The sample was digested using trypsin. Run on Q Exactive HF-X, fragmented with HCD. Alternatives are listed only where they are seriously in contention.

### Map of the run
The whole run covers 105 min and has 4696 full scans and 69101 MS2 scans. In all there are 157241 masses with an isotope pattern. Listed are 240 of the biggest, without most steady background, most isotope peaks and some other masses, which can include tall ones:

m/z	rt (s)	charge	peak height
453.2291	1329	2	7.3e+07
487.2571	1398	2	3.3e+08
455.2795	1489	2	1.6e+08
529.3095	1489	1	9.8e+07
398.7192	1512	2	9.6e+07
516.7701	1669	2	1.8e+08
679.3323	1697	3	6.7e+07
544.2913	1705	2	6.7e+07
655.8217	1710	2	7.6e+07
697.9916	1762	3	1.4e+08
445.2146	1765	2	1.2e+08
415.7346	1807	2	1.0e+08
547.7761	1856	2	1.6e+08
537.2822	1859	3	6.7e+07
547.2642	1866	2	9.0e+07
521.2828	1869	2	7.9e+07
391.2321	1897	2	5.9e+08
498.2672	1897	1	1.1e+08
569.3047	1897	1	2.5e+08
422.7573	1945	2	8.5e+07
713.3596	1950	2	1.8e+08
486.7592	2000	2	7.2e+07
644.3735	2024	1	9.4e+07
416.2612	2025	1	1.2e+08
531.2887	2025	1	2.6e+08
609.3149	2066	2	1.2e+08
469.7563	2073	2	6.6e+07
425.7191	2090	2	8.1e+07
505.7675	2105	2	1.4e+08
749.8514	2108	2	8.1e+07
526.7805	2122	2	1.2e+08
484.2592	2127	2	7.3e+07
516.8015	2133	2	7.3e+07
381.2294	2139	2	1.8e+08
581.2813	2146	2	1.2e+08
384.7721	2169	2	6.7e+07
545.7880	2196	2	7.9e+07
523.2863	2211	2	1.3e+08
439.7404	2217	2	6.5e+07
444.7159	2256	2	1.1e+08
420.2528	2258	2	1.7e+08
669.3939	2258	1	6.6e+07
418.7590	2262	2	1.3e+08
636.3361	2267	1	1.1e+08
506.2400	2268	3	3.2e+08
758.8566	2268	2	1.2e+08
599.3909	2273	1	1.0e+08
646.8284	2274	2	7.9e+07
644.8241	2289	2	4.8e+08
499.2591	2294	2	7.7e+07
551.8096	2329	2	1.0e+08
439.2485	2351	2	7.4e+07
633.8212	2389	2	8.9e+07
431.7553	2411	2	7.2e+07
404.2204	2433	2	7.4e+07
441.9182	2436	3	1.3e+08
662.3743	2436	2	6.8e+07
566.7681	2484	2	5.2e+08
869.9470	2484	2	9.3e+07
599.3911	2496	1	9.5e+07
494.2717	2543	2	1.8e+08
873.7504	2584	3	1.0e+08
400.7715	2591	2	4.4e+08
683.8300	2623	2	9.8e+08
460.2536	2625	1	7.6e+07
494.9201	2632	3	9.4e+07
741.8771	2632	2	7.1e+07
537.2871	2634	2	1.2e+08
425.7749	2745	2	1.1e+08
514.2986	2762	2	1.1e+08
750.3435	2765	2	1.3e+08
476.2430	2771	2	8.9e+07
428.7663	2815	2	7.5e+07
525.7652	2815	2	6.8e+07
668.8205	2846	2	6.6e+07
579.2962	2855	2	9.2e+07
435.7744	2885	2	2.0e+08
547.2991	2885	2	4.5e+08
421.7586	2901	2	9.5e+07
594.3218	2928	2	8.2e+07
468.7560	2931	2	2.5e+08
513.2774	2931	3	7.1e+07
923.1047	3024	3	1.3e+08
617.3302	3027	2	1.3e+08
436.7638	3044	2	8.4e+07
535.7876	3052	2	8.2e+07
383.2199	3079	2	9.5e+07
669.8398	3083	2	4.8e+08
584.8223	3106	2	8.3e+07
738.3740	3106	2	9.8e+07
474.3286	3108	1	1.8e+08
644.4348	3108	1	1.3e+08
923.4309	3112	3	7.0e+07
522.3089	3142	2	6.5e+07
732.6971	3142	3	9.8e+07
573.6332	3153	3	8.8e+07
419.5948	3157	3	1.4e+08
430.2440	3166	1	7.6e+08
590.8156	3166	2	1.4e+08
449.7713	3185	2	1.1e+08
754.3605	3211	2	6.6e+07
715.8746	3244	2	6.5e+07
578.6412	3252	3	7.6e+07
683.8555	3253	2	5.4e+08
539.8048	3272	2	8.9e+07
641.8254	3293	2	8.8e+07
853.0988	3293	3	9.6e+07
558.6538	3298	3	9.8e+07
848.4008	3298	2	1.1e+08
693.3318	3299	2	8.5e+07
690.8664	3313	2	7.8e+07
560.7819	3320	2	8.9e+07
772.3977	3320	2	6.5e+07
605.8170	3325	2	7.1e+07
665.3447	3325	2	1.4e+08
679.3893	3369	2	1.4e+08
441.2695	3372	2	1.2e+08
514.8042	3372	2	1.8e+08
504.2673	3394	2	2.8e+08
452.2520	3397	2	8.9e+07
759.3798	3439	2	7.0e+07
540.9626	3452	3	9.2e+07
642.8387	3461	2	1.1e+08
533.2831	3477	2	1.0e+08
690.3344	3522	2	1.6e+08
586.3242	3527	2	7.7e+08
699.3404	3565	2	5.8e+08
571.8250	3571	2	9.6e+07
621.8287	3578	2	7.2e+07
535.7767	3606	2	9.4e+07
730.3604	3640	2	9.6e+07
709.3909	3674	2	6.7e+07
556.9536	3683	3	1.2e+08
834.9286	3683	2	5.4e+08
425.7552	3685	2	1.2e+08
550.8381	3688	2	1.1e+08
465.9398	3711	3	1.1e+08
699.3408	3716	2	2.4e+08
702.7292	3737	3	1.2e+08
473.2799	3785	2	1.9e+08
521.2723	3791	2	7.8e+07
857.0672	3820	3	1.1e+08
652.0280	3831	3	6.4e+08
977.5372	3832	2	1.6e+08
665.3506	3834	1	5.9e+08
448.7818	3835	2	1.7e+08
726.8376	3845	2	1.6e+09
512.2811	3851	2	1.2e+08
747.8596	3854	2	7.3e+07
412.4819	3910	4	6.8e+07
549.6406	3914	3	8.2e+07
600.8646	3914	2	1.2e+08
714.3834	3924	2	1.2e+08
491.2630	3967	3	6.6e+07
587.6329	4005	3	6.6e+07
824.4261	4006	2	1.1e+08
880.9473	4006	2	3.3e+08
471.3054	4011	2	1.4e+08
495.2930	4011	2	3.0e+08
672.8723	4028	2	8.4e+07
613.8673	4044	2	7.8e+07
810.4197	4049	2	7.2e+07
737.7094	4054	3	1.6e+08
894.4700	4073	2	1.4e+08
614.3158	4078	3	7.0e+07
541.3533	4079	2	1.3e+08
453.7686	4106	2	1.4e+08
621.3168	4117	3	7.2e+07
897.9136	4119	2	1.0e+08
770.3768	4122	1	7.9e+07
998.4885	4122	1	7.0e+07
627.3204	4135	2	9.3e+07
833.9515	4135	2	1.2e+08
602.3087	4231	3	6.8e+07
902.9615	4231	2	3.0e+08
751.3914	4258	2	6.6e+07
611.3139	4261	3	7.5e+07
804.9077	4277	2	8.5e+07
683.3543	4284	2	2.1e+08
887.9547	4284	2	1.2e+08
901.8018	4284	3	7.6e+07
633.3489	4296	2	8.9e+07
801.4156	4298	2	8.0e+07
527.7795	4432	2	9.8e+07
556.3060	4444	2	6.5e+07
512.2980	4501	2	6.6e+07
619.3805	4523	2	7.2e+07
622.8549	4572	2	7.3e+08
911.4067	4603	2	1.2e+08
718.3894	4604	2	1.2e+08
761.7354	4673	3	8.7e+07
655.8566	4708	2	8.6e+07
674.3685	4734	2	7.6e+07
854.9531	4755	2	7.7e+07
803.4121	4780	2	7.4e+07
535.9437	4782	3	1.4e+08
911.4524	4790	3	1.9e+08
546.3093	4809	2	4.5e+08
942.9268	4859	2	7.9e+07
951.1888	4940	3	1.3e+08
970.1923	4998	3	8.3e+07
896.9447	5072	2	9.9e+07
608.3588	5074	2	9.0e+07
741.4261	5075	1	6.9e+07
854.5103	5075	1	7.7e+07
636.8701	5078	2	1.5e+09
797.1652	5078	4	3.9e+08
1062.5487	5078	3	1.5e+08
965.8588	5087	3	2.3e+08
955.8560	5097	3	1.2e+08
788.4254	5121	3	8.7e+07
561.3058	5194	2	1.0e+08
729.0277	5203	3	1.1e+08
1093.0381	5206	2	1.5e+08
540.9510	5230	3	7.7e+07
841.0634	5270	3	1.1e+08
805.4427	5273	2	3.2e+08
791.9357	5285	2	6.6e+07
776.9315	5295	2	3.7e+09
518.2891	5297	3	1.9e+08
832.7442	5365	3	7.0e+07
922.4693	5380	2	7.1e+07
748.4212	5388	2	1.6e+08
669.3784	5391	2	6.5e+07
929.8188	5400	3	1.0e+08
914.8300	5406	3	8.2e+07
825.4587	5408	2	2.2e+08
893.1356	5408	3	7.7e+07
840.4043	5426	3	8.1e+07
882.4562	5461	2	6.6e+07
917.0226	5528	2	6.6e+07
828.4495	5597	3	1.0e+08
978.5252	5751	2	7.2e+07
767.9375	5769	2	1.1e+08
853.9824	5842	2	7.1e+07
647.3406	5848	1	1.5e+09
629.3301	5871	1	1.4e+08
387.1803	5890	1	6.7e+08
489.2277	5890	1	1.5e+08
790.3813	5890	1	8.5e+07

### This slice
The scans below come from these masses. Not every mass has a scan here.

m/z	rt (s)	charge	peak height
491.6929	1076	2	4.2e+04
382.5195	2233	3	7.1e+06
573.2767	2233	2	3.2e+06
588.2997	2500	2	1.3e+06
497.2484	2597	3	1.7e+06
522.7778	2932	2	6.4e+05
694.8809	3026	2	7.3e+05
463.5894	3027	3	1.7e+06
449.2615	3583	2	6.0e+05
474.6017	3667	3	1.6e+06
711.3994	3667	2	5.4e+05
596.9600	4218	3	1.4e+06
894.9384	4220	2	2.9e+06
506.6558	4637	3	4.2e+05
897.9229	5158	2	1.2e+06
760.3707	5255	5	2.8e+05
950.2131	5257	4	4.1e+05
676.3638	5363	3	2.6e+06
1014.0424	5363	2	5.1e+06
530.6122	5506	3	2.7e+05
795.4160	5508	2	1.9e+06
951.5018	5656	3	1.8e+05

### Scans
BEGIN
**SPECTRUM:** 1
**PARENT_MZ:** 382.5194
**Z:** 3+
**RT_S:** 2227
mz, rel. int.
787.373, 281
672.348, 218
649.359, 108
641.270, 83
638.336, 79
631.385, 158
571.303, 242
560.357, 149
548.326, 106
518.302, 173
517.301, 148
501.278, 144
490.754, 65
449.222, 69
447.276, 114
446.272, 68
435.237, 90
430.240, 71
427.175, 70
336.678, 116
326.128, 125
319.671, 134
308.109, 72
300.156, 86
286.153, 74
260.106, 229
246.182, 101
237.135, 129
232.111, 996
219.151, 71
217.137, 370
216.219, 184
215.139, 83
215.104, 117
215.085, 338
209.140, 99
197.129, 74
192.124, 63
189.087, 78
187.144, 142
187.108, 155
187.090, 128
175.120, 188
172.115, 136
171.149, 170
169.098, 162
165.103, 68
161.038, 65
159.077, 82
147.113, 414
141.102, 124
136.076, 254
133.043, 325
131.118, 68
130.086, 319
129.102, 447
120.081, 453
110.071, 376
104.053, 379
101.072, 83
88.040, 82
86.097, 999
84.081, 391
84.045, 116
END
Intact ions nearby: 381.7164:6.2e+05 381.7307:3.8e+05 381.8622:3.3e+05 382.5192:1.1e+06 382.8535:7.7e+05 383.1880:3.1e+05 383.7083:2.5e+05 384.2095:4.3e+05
Matched peaks:
147.113	y1
246.182	y2
192.124	y3++
571.303	y5
286.153	y5++
672.348	y6
336.678	y6++
787.373	y7
260.106	b2
129.102	y1-H2O
130.086	y1-NH3
133.043	a1
232.111	a2
326.128	int(GMH)
427.175	int(TGMH)
84.081	imm. K-NH3
88.040	imm. D
104.053	imm. M
110.071	imm. H
Potential peptides:
#1 C(cam)VVDTGMHVK (prob. 99%)

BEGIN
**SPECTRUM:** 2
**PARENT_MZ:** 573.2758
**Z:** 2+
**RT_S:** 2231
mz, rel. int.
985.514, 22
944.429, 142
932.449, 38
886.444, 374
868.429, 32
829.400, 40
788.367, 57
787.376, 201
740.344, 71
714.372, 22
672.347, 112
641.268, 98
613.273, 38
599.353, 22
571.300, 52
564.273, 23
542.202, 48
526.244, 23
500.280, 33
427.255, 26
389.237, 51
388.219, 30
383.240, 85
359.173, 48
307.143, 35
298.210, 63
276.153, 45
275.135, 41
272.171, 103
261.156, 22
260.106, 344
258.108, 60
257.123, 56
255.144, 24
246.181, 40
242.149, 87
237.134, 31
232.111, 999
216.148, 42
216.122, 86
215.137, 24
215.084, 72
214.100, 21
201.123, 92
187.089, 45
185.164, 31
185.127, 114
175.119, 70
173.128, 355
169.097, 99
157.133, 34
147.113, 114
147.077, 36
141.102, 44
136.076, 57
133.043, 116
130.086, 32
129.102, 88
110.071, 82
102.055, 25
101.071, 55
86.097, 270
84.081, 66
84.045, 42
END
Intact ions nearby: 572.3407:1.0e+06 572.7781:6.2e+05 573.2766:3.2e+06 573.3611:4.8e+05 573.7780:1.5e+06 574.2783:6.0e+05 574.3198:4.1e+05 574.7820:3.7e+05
The same neutral mass as scan 1, at another charge and at about the same time. Recurring here: that scan's b2, y1, y2, y5, y6 and y7.
Matched peaks:
147.113	y1
246.181	y2
383.240	y3
571.300	y5
672.347	y6
787.376	y7
886.444	y8
985.514	y9
260.106	b2
359.173	b3
129.102	y1-H2O
130.086	y1-NH3
868.429	y8-H2O
133.043	a1
232.111	a2
564.273	precursor-H2O++
237.134	int(HV)
84.081	imm. K-NH3
110.071	imm. H
Potential peptides:
#1 C(cam)VVDTGMHVK (prob. 99%)

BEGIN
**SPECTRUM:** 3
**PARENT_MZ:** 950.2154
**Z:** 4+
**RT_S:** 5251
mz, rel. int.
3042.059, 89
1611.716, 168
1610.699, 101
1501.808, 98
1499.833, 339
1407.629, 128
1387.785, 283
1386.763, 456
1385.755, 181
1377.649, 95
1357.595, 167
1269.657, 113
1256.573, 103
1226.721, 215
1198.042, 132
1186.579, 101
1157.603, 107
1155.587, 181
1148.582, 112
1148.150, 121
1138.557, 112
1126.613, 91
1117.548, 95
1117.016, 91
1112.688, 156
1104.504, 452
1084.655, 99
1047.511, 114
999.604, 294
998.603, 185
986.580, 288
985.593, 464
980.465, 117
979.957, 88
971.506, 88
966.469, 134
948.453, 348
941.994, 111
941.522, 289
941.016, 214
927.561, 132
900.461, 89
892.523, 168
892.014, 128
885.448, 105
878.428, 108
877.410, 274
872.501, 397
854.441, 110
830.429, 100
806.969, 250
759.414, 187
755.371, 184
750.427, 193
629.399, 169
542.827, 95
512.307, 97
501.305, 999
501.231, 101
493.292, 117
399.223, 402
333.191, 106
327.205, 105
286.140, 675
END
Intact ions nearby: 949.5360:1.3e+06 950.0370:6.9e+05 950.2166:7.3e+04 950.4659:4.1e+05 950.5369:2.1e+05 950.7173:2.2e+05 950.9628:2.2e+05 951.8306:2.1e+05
Matched peaks:
333.191	y2
1104.504	y9
1611.716	y13
979.957	y16++
1198.042	y20++
1357.595	y23++
1047.511	y27+++
759.414	b7
872.501	b8
985.593	b9
493.292	b9++
1084.655	b10
542.827	b10++
1385.755	b13-H2O
1386.763	b13-NH3
980.465	y16++ iso1
Potential peptides:
#1 RPFGISTLIVGFDYDGTPHLYQTDPSGTYHEWK (prob. 90%)

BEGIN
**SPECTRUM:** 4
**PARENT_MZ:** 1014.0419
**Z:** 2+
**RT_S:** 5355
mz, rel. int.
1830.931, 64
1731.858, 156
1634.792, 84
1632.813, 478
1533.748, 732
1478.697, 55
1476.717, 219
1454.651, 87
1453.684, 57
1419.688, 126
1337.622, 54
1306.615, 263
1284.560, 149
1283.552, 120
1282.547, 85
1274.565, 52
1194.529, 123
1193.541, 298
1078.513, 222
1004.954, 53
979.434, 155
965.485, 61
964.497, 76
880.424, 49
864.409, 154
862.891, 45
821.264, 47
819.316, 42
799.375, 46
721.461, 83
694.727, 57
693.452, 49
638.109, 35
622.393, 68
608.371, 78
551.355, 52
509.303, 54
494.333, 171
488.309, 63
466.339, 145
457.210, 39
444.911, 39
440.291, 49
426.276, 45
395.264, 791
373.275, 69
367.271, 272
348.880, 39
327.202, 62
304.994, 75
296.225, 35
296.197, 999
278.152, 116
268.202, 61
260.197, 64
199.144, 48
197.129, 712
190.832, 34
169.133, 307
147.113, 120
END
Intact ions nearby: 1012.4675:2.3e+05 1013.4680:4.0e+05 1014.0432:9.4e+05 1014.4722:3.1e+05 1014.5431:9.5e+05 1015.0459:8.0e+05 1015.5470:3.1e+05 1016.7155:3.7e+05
Matched peaks:
147.113	y1
260.197	y2
373.275	y3
488.309	y4
864.409	y7
979.434	y8
1078.513	y9
1193.541	y10
1306.615	y11
1419.688	y12
1476.717	y13
1533.748	y14
1632.813	y15
1731.858	y16
1830.931	y17
964.497	y18++
197.129	b2
296.197	b3
395.264	b4
494.333	b5
551.355	b6
608.371	b7
721.461	b8
169.133	a2
268.202	a3
367.271	a4
466.339	a5
199.144	int(VV)
327.202	int(VGGL)
509.303	int(PVVVGG)
Potential peptides:
#1 VPVVVGGLLDVDC(cam)SEDIIK (prob. 99%)

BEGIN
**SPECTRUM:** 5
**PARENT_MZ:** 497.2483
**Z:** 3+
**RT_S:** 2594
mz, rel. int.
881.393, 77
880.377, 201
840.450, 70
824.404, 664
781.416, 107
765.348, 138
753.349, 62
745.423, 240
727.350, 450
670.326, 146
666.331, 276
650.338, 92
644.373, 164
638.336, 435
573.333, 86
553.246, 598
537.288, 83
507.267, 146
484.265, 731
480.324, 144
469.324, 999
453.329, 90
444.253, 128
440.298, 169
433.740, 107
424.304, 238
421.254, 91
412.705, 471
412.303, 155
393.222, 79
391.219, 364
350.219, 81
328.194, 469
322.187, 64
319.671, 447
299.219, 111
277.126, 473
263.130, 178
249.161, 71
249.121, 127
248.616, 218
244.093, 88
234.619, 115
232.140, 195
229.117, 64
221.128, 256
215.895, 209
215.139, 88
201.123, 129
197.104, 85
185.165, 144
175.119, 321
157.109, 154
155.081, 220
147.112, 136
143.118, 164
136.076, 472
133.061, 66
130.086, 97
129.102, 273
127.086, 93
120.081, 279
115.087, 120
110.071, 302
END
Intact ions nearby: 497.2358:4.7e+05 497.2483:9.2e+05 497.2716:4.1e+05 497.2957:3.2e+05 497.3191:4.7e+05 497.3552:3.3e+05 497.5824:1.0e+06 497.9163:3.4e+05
Matched peaks:
175.119	y1
322.187	y2
393.222	y3
507.267	y4
670.326	y5
727.350	y6
824.404	y7
412.705	y7++
248.616	b4++
553.246	b5
277.126	b5++
666.331	b6
157.109	y1-H2O
638.336	a6
110.071	imm. H
120.081	imm. F
136.076	imm. Y
Potential peptides:
#1 SRDHGLPGYNAFR (prob. 99%)

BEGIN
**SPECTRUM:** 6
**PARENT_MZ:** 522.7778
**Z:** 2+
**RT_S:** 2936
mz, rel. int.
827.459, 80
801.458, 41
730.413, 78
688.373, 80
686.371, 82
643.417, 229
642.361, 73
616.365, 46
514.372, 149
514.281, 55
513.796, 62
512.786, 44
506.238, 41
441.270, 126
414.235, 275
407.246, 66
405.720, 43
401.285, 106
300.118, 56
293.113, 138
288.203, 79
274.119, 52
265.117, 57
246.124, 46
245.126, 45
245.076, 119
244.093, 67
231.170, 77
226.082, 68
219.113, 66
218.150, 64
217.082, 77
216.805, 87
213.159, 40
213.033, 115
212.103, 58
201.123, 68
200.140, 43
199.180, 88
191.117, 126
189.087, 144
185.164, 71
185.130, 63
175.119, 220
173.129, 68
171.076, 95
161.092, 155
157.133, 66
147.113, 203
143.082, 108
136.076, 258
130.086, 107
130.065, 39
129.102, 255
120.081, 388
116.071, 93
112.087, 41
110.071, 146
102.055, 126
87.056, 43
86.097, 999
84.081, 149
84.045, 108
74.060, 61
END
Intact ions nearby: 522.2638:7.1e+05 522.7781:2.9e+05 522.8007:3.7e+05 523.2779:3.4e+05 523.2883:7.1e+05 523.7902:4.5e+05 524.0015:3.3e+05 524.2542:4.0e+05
Matched peaks:
147.113	y1
688.373	y6
801.458	y7
244.093	b2
129.102	y1-H2O
130.086	y1-NH3
226.082	b2-H2O
102.055	a1
84.045	imm. E-H2O
84.081	imm. K-NH3
86.097	imm. L/I
87.056	imm. N
110.071	imm. H
120.081	imm. F
Potential peptides:
#1 ENISLFGHK (prob. 45%)
#2 anything else (prob. 55%)

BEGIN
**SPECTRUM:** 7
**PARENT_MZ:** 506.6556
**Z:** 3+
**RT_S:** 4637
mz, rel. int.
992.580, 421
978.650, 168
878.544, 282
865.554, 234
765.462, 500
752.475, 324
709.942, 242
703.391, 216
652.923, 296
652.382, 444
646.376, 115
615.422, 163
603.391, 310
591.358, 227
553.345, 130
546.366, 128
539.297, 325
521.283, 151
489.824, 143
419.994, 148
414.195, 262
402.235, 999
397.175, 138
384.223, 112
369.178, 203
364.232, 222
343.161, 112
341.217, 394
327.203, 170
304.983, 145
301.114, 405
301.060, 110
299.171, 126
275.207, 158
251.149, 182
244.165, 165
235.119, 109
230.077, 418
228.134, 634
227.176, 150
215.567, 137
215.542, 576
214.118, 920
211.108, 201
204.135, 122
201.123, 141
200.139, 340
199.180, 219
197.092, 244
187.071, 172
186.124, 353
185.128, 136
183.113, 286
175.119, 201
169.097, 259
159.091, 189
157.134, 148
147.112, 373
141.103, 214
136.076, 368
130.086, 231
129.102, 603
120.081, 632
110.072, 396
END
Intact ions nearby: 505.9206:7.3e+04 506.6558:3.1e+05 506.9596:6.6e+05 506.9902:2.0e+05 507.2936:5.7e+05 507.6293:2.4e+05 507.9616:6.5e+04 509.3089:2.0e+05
Matched peaks:
147.112	y1
275.207	y2
615.422	y5
752.475	y6
865.554	y7
978.650	y8
489.824	y8++
546.366	y9++
603.391	y10++
652.923	y11++
709.942	y12++
214.118	b2
129.102	y1-H2O
130.086	y1-NH3
197.092	b2-NH3
186.124	a2
327.203	int(VNL)
341.217	int(NLL)
364.232	int(LIH)
110.072	imm. H
Potential peptides:
#1 VNVNLLIHLLNKK (prob. 99%)

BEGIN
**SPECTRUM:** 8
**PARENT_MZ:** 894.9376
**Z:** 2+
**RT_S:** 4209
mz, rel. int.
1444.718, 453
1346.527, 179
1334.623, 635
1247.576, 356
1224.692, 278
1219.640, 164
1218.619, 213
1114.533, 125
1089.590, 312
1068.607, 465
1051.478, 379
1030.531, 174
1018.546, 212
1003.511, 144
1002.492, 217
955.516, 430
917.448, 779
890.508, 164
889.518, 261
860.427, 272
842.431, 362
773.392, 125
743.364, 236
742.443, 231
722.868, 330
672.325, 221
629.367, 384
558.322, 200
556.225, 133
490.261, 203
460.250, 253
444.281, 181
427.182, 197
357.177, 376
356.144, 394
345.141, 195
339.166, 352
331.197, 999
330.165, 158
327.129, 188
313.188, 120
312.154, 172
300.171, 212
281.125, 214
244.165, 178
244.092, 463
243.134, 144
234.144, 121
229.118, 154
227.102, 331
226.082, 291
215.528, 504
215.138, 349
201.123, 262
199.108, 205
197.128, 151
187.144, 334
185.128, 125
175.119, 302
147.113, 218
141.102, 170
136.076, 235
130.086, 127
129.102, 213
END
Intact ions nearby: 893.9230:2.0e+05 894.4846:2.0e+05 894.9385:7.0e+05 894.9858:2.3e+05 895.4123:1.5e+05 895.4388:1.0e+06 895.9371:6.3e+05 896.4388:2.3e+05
Matched peaks:
147.113	y1
234.144	y2
331.197	y3
444.281	y4
558.322	y5
629.367	y6
742.443	y7
889.518	y8
1018.546	y9
1089.590	y10
1218.619	y11
1444.718	y13
722.868	y13++
773.392	y14++
244.092	b2
345.141	b3
129.102	y1-H2O
130.086	y1-NH3
313.188	y3-H2O
226.082	b2-H2O
327.129	b3-H2O
356.144	int(PEE)
427.182	int(PEEA)
556.225	int(PEEAE)
Potential peptides:
#1 ENTPEEAEFLANLPSK (prob. 99%)

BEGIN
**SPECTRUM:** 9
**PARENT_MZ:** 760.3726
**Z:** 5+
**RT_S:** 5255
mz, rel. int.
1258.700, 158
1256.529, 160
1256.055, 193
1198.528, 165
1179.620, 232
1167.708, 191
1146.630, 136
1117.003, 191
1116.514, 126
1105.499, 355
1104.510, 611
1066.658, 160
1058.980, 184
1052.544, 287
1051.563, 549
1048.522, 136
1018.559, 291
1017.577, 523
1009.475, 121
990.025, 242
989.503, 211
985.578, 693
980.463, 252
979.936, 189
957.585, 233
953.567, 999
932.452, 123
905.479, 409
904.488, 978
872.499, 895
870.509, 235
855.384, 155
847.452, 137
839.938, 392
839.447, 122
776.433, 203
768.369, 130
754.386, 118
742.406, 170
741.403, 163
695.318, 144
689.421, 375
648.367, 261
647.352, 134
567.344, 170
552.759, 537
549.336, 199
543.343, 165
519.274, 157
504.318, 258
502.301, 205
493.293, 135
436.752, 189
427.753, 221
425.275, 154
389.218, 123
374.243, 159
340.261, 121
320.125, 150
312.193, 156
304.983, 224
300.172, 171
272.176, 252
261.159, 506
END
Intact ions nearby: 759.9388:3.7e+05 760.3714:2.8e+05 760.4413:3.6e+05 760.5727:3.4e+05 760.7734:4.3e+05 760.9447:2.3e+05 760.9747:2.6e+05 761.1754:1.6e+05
Same neutral mass as scan 3, at another charge and at about the same time. Shared peaks include scan 3's b8, b9, b9++, y9 and y16++.
Matched peaks:
1104.510	y9
552.759	y9++
979.936	y16++
1058.980	y18++
1116.514	y19++
872.499	b8
436.752	b8++
985.578	b9
493.293	b9++
741.403	b7-H2O
427.753	b8-H2O++
957.585	a9
320.125	int(GFD)
Potential peptides:
#1 RPFGISTLIVGFDYDGTPHLYQTDPSGTYHEWK (prob. 60%)
#2 anything else (prob. 40%)

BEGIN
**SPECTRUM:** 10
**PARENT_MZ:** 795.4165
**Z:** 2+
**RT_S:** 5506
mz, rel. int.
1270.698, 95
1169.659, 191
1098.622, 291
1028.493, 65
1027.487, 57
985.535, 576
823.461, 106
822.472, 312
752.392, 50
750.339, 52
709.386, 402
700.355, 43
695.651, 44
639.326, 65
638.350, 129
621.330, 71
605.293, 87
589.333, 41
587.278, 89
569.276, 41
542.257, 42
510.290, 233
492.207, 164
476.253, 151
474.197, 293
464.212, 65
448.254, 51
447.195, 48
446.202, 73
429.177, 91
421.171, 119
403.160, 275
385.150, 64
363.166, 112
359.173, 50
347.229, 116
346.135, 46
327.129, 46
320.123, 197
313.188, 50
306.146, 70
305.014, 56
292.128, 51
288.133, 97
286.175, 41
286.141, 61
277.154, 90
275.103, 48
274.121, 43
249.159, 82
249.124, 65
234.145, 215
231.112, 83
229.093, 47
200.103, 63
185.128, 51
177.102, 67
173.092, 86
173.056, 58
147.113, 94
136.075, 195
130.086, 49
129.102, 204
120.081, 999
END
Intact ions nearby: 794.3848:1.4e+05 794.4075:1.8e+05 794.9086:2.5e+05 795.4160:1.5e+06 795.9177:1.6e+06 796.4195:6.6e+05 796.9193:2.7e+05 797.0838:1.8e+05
Matched peaks:
147.113	y1
234.145	y2
347.229	y3
510.290	y4
638.350	y5
709.386	y6
822.472	y7
985.535	y8
1098.622	y9
1169.659	y10
1270.698	y11
173.056	b2
320.123	b3
421.171	b4
492.207	b5
605.293	b6
129.102	y1-H2O
130.086	y1-NH3
621.330	y5-NH3
403.160	b4-H2O
474.197	b5-H2O
587.278	b6-H2O
750.339	b7-H2O
292.128	a3
464.212	a5
173.092	int(TA)
185.128	int(AL)
200.103	int(AQ)
231.112	int(FT-H2O)
249.124	int(FT)
249.159	int(LY-CO)
277.154	int(LY)
286.175	int(TAL)
288.133	int(GFT-H2O)
306.146	int(GFT)
313.188	int(IAQ)
363.166	int(AQY)
476.253	int(YIAQ)
120.081	imm. F
136.075	imm. Y
Potential peptides:
#1 DGFTALYIAQYLSK (prob. 99%)

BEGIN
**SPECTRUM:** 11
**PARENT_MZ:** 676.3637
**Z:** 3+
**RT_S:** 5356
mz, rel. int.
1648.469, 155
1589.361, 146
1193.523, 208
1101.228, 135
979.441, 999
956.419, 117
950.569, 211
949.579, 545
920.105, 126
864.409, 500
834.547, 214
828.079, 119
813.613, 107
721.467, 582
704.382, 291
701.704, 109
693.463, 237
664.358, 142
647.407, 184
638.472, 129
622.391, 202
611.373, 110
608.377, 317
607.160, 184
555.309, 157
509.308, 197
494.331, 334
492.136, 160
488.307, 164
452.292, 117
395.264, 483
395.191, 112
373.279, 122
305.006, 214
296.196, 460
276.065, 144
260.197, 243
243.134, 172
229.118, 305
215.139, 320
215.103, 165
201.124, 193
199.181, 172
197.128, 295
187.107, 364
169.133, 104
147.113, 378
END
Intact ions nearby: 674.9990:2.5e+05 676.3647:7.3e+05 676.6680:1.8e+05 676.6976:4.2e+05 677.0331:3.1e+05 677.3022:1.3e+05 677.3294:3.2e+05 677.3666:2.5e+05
Same neutral mass as scan 4, in a different charge state and at about the same time. Shared peaks include scan 4's b8, y1, y2, y3, y4, y7, y8 and y10.
Matched peaks:
147.113	y1
260.197	y2
373.279	y3
488.307	y4
704.382	y6
864.409	y7
979.441	y8
1193.523	y10
197.128	b2
296.196	b3
395.264	b4
494.331	b5
608.377	b7
721.467	b8
834.547	b9
949.579	b10
169.133	a2
693.463	a8
187.107	int(DV-CO)
201.124	int(LD-CO)
215.103	int(DV)
229.118	int(LD)
276.065	int(DC(cam))
492.136	int(DC(cam)SE)
509.308	int(PVVVGG)
Potential peptides:
#1 VPVVVGGLLDVDC(cam)SEDIIK (prob. 98%)

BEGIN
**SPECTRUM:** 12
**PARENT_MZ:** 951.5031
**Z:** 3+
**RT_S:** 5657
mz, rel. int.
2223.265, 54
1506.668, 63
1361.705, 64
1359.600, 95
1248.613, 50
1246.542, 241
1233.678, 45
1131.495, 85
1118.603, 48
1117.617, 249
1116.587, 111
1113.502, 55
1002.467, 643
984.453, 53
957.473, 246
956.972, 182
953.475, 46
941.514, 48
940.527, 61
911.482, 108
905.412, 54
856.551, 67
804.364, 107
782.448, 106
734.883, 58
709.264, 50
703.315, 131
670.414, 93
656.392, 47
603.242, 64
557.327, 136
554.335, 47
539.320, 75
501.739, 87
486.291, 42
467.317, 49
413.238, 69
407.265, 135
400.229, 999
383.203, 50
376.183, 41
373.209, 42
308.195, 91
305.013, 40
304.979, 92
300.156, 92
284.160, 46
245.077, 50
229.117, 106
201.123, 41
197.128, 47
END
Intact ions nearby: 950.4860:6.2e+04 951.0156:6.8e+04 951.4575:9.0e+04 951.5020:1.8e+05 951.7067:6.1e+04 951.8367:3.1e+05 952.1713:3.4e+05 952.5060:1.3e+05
Matched peaks:
400.229	y4
703.315	y7
804.364	y8
905.412	y9
1002.467	y10
501.739	y10++
1131.495	y11
1246.542	y12
1359.600	y13
1506.668	y14
956.972	y18++
201.123	b2
373.209	b4
486.291	b5
557.327	b6
670.414	b7
383.203	y4-NH3
984.453	y10-H2O
1113.502	y11-H2O
1361.705	y27-NH3++
284.160	b3-H2O
539.320	b6-H2O
1117.617	b12-NH3
229.117	int(LD)
245.077	int(DE)
300.156	int(PTT)
308.195	int(PPI)
376.183	int(FLD)
407.265	int(PPIV)
554.335	int(PPIVF)
603.242	int(PTTGMD)
957.473	y18++ iso1
Potential peptides:
#1 LSTAIALVGNPPIVFLDEPTTGMDPGAR (prob. 99%)

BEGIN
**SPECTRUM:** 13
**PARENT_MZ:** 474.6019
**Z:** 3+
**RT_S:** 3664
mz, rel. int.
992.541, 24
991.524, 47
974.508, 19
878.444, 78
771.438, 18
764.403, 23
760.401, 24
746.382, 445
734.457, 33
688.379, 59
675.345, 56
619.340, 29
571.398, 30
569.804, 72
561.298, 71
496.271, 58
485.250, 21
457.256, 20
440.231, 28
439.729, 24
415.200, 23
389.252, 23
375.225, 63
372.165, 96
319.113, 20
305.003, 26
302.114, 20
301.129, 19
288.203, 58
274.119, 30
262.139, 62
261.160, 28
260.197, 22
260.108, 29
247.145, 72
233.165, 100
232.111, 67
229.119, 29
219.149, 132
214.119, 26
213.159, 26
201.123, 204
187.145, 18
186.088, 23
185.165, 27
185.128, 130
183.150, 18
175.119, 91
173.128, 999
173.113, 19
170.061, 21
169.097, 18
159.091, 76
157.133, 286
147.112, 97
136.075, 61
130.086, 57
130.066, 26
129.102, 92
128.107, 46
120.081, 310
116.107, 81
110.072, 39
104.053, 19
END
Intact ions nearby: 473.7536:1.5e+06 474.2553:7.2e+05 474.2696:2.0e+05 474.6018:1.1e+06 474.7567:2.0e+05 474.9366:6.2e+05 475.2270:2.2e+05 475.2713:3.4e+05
Matched peaks:
147.112	y1
389.252	y3
764.403	y6
878.444	y7
439.729	y7++
991.524	y8
496.271	y8++
569.804	y9++
619.340	y10++
185.128	b2
129.102	y1-H2O
130.086	y1-NH3
974.508	y8-NH3
561.298	y9-NH3++
157.133	a2
120.081	imm. F
Potential peptides:
#1 ALVFLNNNFNKK (prob. 99%)

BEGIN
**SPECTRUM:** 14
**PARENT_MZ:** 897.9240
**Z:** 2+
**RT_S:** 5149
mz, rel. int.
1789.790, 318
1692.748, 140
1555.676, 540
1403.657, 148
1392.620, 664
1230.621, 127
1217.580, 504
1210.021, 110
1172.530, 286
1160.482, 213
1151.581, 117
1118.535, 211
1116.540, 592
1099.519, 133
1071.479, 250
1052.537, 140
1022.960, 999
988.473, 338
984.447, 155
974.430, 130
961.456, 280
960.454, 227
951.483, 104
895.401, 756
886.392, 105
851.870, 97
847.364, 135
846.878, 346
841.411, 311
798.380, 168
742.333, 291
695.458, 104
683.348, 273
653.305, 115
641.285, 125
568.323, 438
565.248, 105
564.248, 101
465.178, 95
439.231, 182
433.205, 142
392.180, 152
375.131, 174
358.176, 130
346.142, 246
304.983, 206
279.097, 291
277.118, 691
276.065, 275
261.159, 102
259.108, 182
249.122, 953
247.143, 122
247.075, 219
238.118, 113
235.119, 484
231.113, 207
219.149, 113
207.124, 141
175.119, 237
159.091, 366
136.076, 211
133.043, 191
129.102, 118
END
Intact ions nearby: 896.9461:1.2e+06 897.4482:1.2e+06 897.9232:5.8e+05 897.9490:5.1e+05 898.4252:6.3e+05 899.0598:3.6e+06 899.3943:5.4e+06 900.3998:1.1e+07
Matched peaks:
175.119	y1
439.231	y3
641.285	y5
742.333	y6
841.411	y7
988.473	y8
1116.540	y9
1217.580	y10
1403.657	y11
279.097	b2
392.180	b3
1099.519	y9-NH3
136.076	imm. Y
159.091	imm. W
Potential peptides:
#1 YDIWTQFVTSDYTR (prob. 99%)

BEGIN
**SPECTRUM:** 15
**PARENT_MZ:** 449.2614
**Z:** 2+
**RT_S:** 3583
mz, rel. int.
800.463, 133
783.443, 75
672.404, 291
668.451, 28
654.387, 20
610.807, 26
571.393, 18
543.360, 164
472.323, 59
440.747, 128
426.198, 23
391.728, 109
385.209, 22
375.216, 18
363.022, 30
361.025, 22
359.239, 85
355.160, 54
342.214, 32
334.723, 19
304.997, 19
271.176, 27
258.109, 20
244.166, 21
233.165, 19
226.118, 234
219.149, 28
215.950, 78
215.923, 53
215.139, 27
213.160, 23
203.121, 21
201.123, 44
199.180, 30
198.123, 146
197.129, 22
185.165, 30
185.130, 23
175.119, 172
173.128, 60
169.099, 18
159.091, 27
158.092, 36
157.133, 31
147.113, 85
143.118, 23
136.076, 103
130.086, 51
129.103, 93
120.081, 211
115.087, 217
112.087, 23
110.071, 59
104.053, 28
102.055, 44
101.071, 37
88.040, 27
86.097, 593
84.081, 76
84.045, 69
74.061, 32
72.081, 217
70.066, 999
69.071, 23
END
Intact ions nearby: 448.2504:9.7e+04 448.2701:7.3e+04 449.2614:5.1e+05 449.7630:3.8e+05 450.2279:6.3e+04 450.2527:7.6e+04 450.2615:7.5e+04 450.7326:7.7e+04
Matched peaks:
175.119	y1
359.239	y3
472.323	y4
543.360	y5
672.404	y6
800.463	y7
226.118	b2
355.160	b3
426.198	b4
158.092	y1-NH3
271.176	y2-NH3
342.214	y3-NH3
654.387	y6-H2O
391.728	y7-H2O++
198.123	a2
440.747	precursor-NH3++
157.133	int(AI-CO)
185.130	int(AI)
258.109	int(QE)
385.209	int(EAIA)
70.066	imm. P
84.045	imm. E-H2O
86.097	imm. L/I
101.071	imm. Q
102.055	imm. E
112.087	imm. R-NH3
Potential peptides:
#1 PQEAIALR (prob. 99%)

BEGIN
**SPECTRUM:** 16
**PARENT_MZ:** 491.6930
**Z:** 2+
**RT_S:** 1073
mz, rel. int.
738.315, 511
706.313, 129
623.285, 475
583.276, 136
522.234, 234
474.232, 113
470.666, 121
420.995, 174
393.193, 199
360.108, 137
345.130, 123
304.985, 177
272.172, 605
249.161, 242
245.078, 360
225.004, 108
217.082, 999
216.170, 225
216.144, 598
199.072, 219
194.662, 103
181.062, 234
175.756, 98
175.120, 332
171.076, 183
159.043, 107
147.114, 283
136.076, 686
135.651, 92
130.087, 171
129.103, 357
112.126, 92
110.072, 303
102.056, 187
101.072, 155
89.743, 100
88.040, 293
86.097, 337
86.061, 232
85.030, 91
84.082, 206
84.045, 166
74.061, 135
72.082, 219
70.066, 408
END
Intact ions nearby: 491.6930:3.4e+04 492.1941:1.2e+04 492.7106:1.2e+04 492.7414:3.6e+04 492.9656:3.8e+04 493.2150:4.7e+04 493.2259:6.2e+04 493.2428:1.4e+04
Matched peaks:
175.120	y1
393.193	y3
522.234	y4
623.285	y5
738.315	y6
245.078	b2
360.108	b3
88.040	a1
217.082	a2
74.061	imm. T
84.045	imm. E-H2O
102.056	imm. E
Potential peptides:
#1 DEDTESMR (prob. 99%)

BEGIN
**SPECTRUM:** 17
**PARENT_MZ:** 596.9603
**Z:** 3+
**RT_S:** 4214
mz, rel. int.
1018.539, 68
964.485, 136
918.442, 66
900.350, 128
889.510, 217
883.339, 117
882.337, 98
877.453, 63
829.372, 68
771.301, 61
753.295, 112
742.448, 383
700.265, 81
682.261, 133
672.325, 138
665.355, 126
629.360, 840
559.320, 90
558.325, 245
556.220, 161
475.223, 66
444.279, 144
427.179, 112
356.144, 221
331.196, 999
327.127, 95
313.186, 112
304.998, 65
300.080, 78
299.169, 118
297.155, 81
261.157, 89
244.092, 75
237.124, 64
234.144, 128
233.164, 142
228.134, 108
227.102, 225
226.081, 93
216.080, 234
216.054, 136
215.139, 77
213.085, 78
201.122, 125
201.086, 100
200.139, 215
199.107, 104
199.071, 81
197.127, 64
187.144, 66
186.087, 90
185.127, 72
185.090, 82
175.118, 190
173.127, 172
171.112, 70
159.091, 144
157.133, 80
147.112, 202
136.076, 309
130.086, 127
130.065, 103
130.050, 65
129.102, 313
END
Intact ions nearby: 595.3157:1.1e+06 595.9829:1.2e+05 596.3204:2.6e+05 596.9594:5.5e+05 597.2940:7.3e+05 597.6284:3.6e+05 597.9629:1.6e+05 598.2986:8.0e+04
Same neutral mass as scan 8, at another charge and at about the same time. The peaks in common include scan 8's y2, y3, y4, y5, y6, y7, y8 and y9.
Matched peaks:
147.112	y1
234.144	y2
331.196	y3
444.279	y4
558.325	y5
629.360	y6
742.448	y7
889.510	y8
1018.539	y9
244.092	b2
700.265	b6
771.301	b7
900.350	b8
129.102	y1-H2O
130.086	y1-NH3
313.186	y3-H2O
226.081	b2-H2O
327.127	b3-H2O
682.261	b6-H2O
753.295	b7-H2O
882.337	b8-H2O
883.339	b8-NH3
157.133	int(LA-CO)
171.112	int(TP-CO)
185.090	int(PS)
185.127	int(LA)
186.087	int(AN)
199.107	int(TP)
200.139	int(NL-CO)
201.086	int(EA)
227.102	int(PE)
228.134	int(NL)
233.164	int(FL-CO)
261.157	int(FL)
299.169	int(LAN)
356.144	int(PEE)
427.179	int(PEEA)
556.220	int(PEEAE)
Potential peptides:
#1 ENTPEEAEFLANLPSK (prob. 99%)

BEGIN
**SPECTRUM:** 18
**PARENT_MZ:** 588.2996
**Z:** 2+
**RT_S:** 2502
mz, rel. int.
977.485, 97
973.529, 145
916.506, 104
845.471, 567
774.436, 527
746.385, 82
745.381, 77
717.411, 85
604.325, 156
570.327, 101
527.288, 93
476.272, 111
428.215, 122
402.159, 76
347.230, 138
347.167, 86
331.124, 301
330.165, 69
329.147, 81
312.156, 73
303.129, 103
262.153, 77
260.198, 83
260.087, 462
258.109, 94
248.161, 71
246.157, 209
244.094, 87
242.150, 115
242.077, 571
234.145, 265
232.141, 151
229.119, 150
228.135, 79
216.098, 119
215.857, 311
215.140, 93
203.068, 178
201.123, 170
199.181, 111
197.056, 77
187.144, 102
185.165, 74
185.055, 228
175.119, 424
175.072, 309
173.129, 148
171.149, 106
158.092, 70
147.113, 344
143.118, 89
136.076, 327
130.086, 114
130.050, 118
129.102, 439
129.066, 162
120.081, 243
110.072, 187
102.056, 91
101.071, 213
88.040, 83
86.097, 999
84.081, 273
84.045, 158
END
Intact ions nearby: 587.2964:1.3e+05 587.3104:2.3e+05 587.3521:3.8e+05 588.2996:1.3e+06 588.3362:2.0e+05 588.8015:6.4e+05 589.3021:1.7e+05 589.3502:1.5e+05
Matched peaks:
147.113	y1
234.145	y2
347.230	y3
476.272	y4
604.325	y5
717.411	y6
774.436	y7
845.471	y8
916.506	y9
973.529	y10
203.068	b2
260.087	b3
331.124	b4
402.159	b5
129.102	y1-H2O
130.086	y1-NH3
185.055	b2-H2O
242.077	b3-H2O
88.040	a1
175.072	a2
303.129	a4
129.066	int(GA)
173.129	int(IS-CO)
201.123	int(IS)
216.098	int(SGA)
242.150	int(LQ)
258.109	int(QE)
312.156	int(EIS-H2O)
330.165	int(EIS)
428.215	int(GLQE)
84.045	imm. E-H2O
84.081	imm. K-NH3
86.097	imm. L/I
101.071	imm. Q
102.056	imm. E
Potential peptides:
#1 DSGAAGLQEISK (prob. 99%)

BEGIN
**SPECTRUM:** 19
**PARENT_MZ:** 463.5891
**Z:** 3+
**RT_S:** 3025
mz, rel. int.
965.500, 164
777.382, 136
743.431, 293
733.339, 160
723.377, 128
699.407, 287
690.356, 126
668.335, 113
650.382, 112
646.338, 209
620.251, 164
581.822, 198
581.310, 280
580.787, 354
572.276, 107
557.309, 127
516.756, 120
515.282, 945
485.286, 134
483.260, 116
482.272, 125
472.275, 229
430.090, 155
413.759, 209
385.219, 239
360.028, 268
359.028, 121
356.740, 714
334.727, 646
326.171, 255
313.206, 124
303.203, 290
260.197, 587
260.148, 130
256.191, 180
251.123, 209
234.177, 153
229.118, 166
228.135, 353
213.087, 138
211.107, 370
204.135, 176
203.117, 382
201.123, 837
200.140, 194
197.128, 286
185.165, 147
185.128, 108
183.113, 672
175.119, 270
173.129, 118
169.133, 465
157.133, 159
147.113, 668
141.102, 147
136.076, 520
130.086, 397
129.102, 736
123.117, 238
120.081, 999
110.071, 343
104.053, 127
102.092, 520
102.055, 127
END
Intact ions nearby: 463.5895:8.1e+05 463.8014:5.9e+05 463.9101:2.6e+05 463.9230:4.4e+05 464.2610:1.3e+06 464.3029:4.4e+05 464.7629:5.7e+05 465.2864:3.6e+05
Matched peaks:
147.113	y1
650.382	y5
385.219	b3
482.272	b4
668.335	b6
129.102	y1-H2O
130.086	y1-NH3
136.076	imm. Y
Potential peptides:
#1 RIDPADAYVLQK (prob. 85%)
#2 anything else (prob. 15%)

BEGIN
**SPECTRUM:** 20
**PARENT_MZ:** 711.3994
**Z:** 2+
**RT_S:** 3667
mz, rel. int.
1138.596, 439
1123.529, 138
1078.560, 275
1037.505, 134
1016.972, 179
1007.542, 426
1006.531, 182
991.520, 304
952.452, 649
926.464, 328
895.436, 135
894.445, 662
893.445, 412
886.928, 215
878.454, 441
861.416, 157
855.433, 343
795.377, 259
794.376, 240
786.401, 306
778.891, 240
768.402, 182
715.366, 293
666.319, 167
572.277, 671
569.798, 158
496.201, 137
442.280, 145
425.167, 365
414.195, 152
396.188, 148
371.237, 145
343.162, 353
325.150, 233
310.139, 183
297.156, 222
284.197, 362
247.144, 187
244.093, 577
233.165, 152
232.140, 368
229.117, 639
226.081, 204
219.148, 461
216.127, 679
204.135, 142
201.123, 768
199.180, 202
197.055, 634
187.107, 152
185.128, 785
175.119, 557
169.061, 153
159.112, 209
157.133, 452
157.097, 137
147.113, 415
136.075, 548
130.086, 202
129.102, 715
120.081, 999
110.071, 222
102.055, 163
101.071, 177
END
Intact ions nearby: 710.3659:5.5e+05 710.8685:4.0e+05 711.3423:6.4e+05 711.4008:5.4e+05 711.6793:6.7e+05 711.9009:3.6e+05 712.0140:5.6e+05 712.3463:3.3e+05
The same neutral mass as scan 13, in a different charge state and at about the same time. Recurring here: scan 13's b2, y1, y7, y8 and y9++.
Matched peaks:
147.113	y1
878.454	y7
991.520	y8
1138.596	y9
569.798	y9++
185.128	b2
284.197	b3
129.102	y1-H2O
130.086	y1-NH3
371.237	y3-H2O
861.416	y7-NH3
157.133	a2
120.081	imm. F
Potential peptides:
#1 ALVFLNNNFNKK (prob. 90%)
Probably mixed in: ENVAIVEFGANTR, charge 2, m/z 710.37; its peaks: y1 175.119, b2 244.093, b3 343.162, b4 414.195, y7 794.376, y8 893.445, y9 1006.531

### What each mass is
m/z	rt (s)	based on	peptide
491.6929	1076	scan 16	DEDTESMR
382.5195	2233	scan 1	C(cam)VVDTGMHVK
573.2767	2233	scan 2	C(cam)VVDTGMHVK
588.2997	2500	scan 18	DSGAAGLQEISK
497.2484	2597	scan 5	SRDHGLPGYNAFR
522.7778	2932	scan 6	ENISLFGHK (only a guess)
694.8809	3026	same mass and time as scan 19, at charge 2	RIDPADAYVLQK
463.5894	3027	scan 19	RIDPADAYVLQK
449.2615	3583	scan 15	PQEAIALR
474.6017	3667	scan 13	ALVFLNNNFNKK
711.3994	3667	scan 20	ALVFLNNNFNKK
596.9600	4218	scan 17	ENTPEEAEFLANLPSK
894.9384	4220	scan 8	ENTPEEAEFLANLPSK
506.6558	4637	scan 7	VNVNLLIHLLNKK
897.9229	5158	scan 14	YDIWTQFVTSDYTR
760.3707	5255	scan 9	RPFGISTLIVGFDYDGTPHLYQTDPSGTYHEWK (uncertain)
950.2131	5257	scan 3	RPFGISTLIVGFDYDGTPHLYQTDPSGTYHEWK
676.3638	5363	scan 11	VPVVVGGLLDVDC(cam)SEDIIK
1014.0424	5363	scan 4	VPVVVGGLLDVDC(cam)SEDIIK
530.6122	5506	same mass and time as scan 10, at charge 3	DGFTALYIAQYLSK
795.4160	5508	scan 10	DGFTALYIAQYLSK
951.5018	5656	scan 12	LSTAIALVGNPPIVFLDEPTTGMDPGAR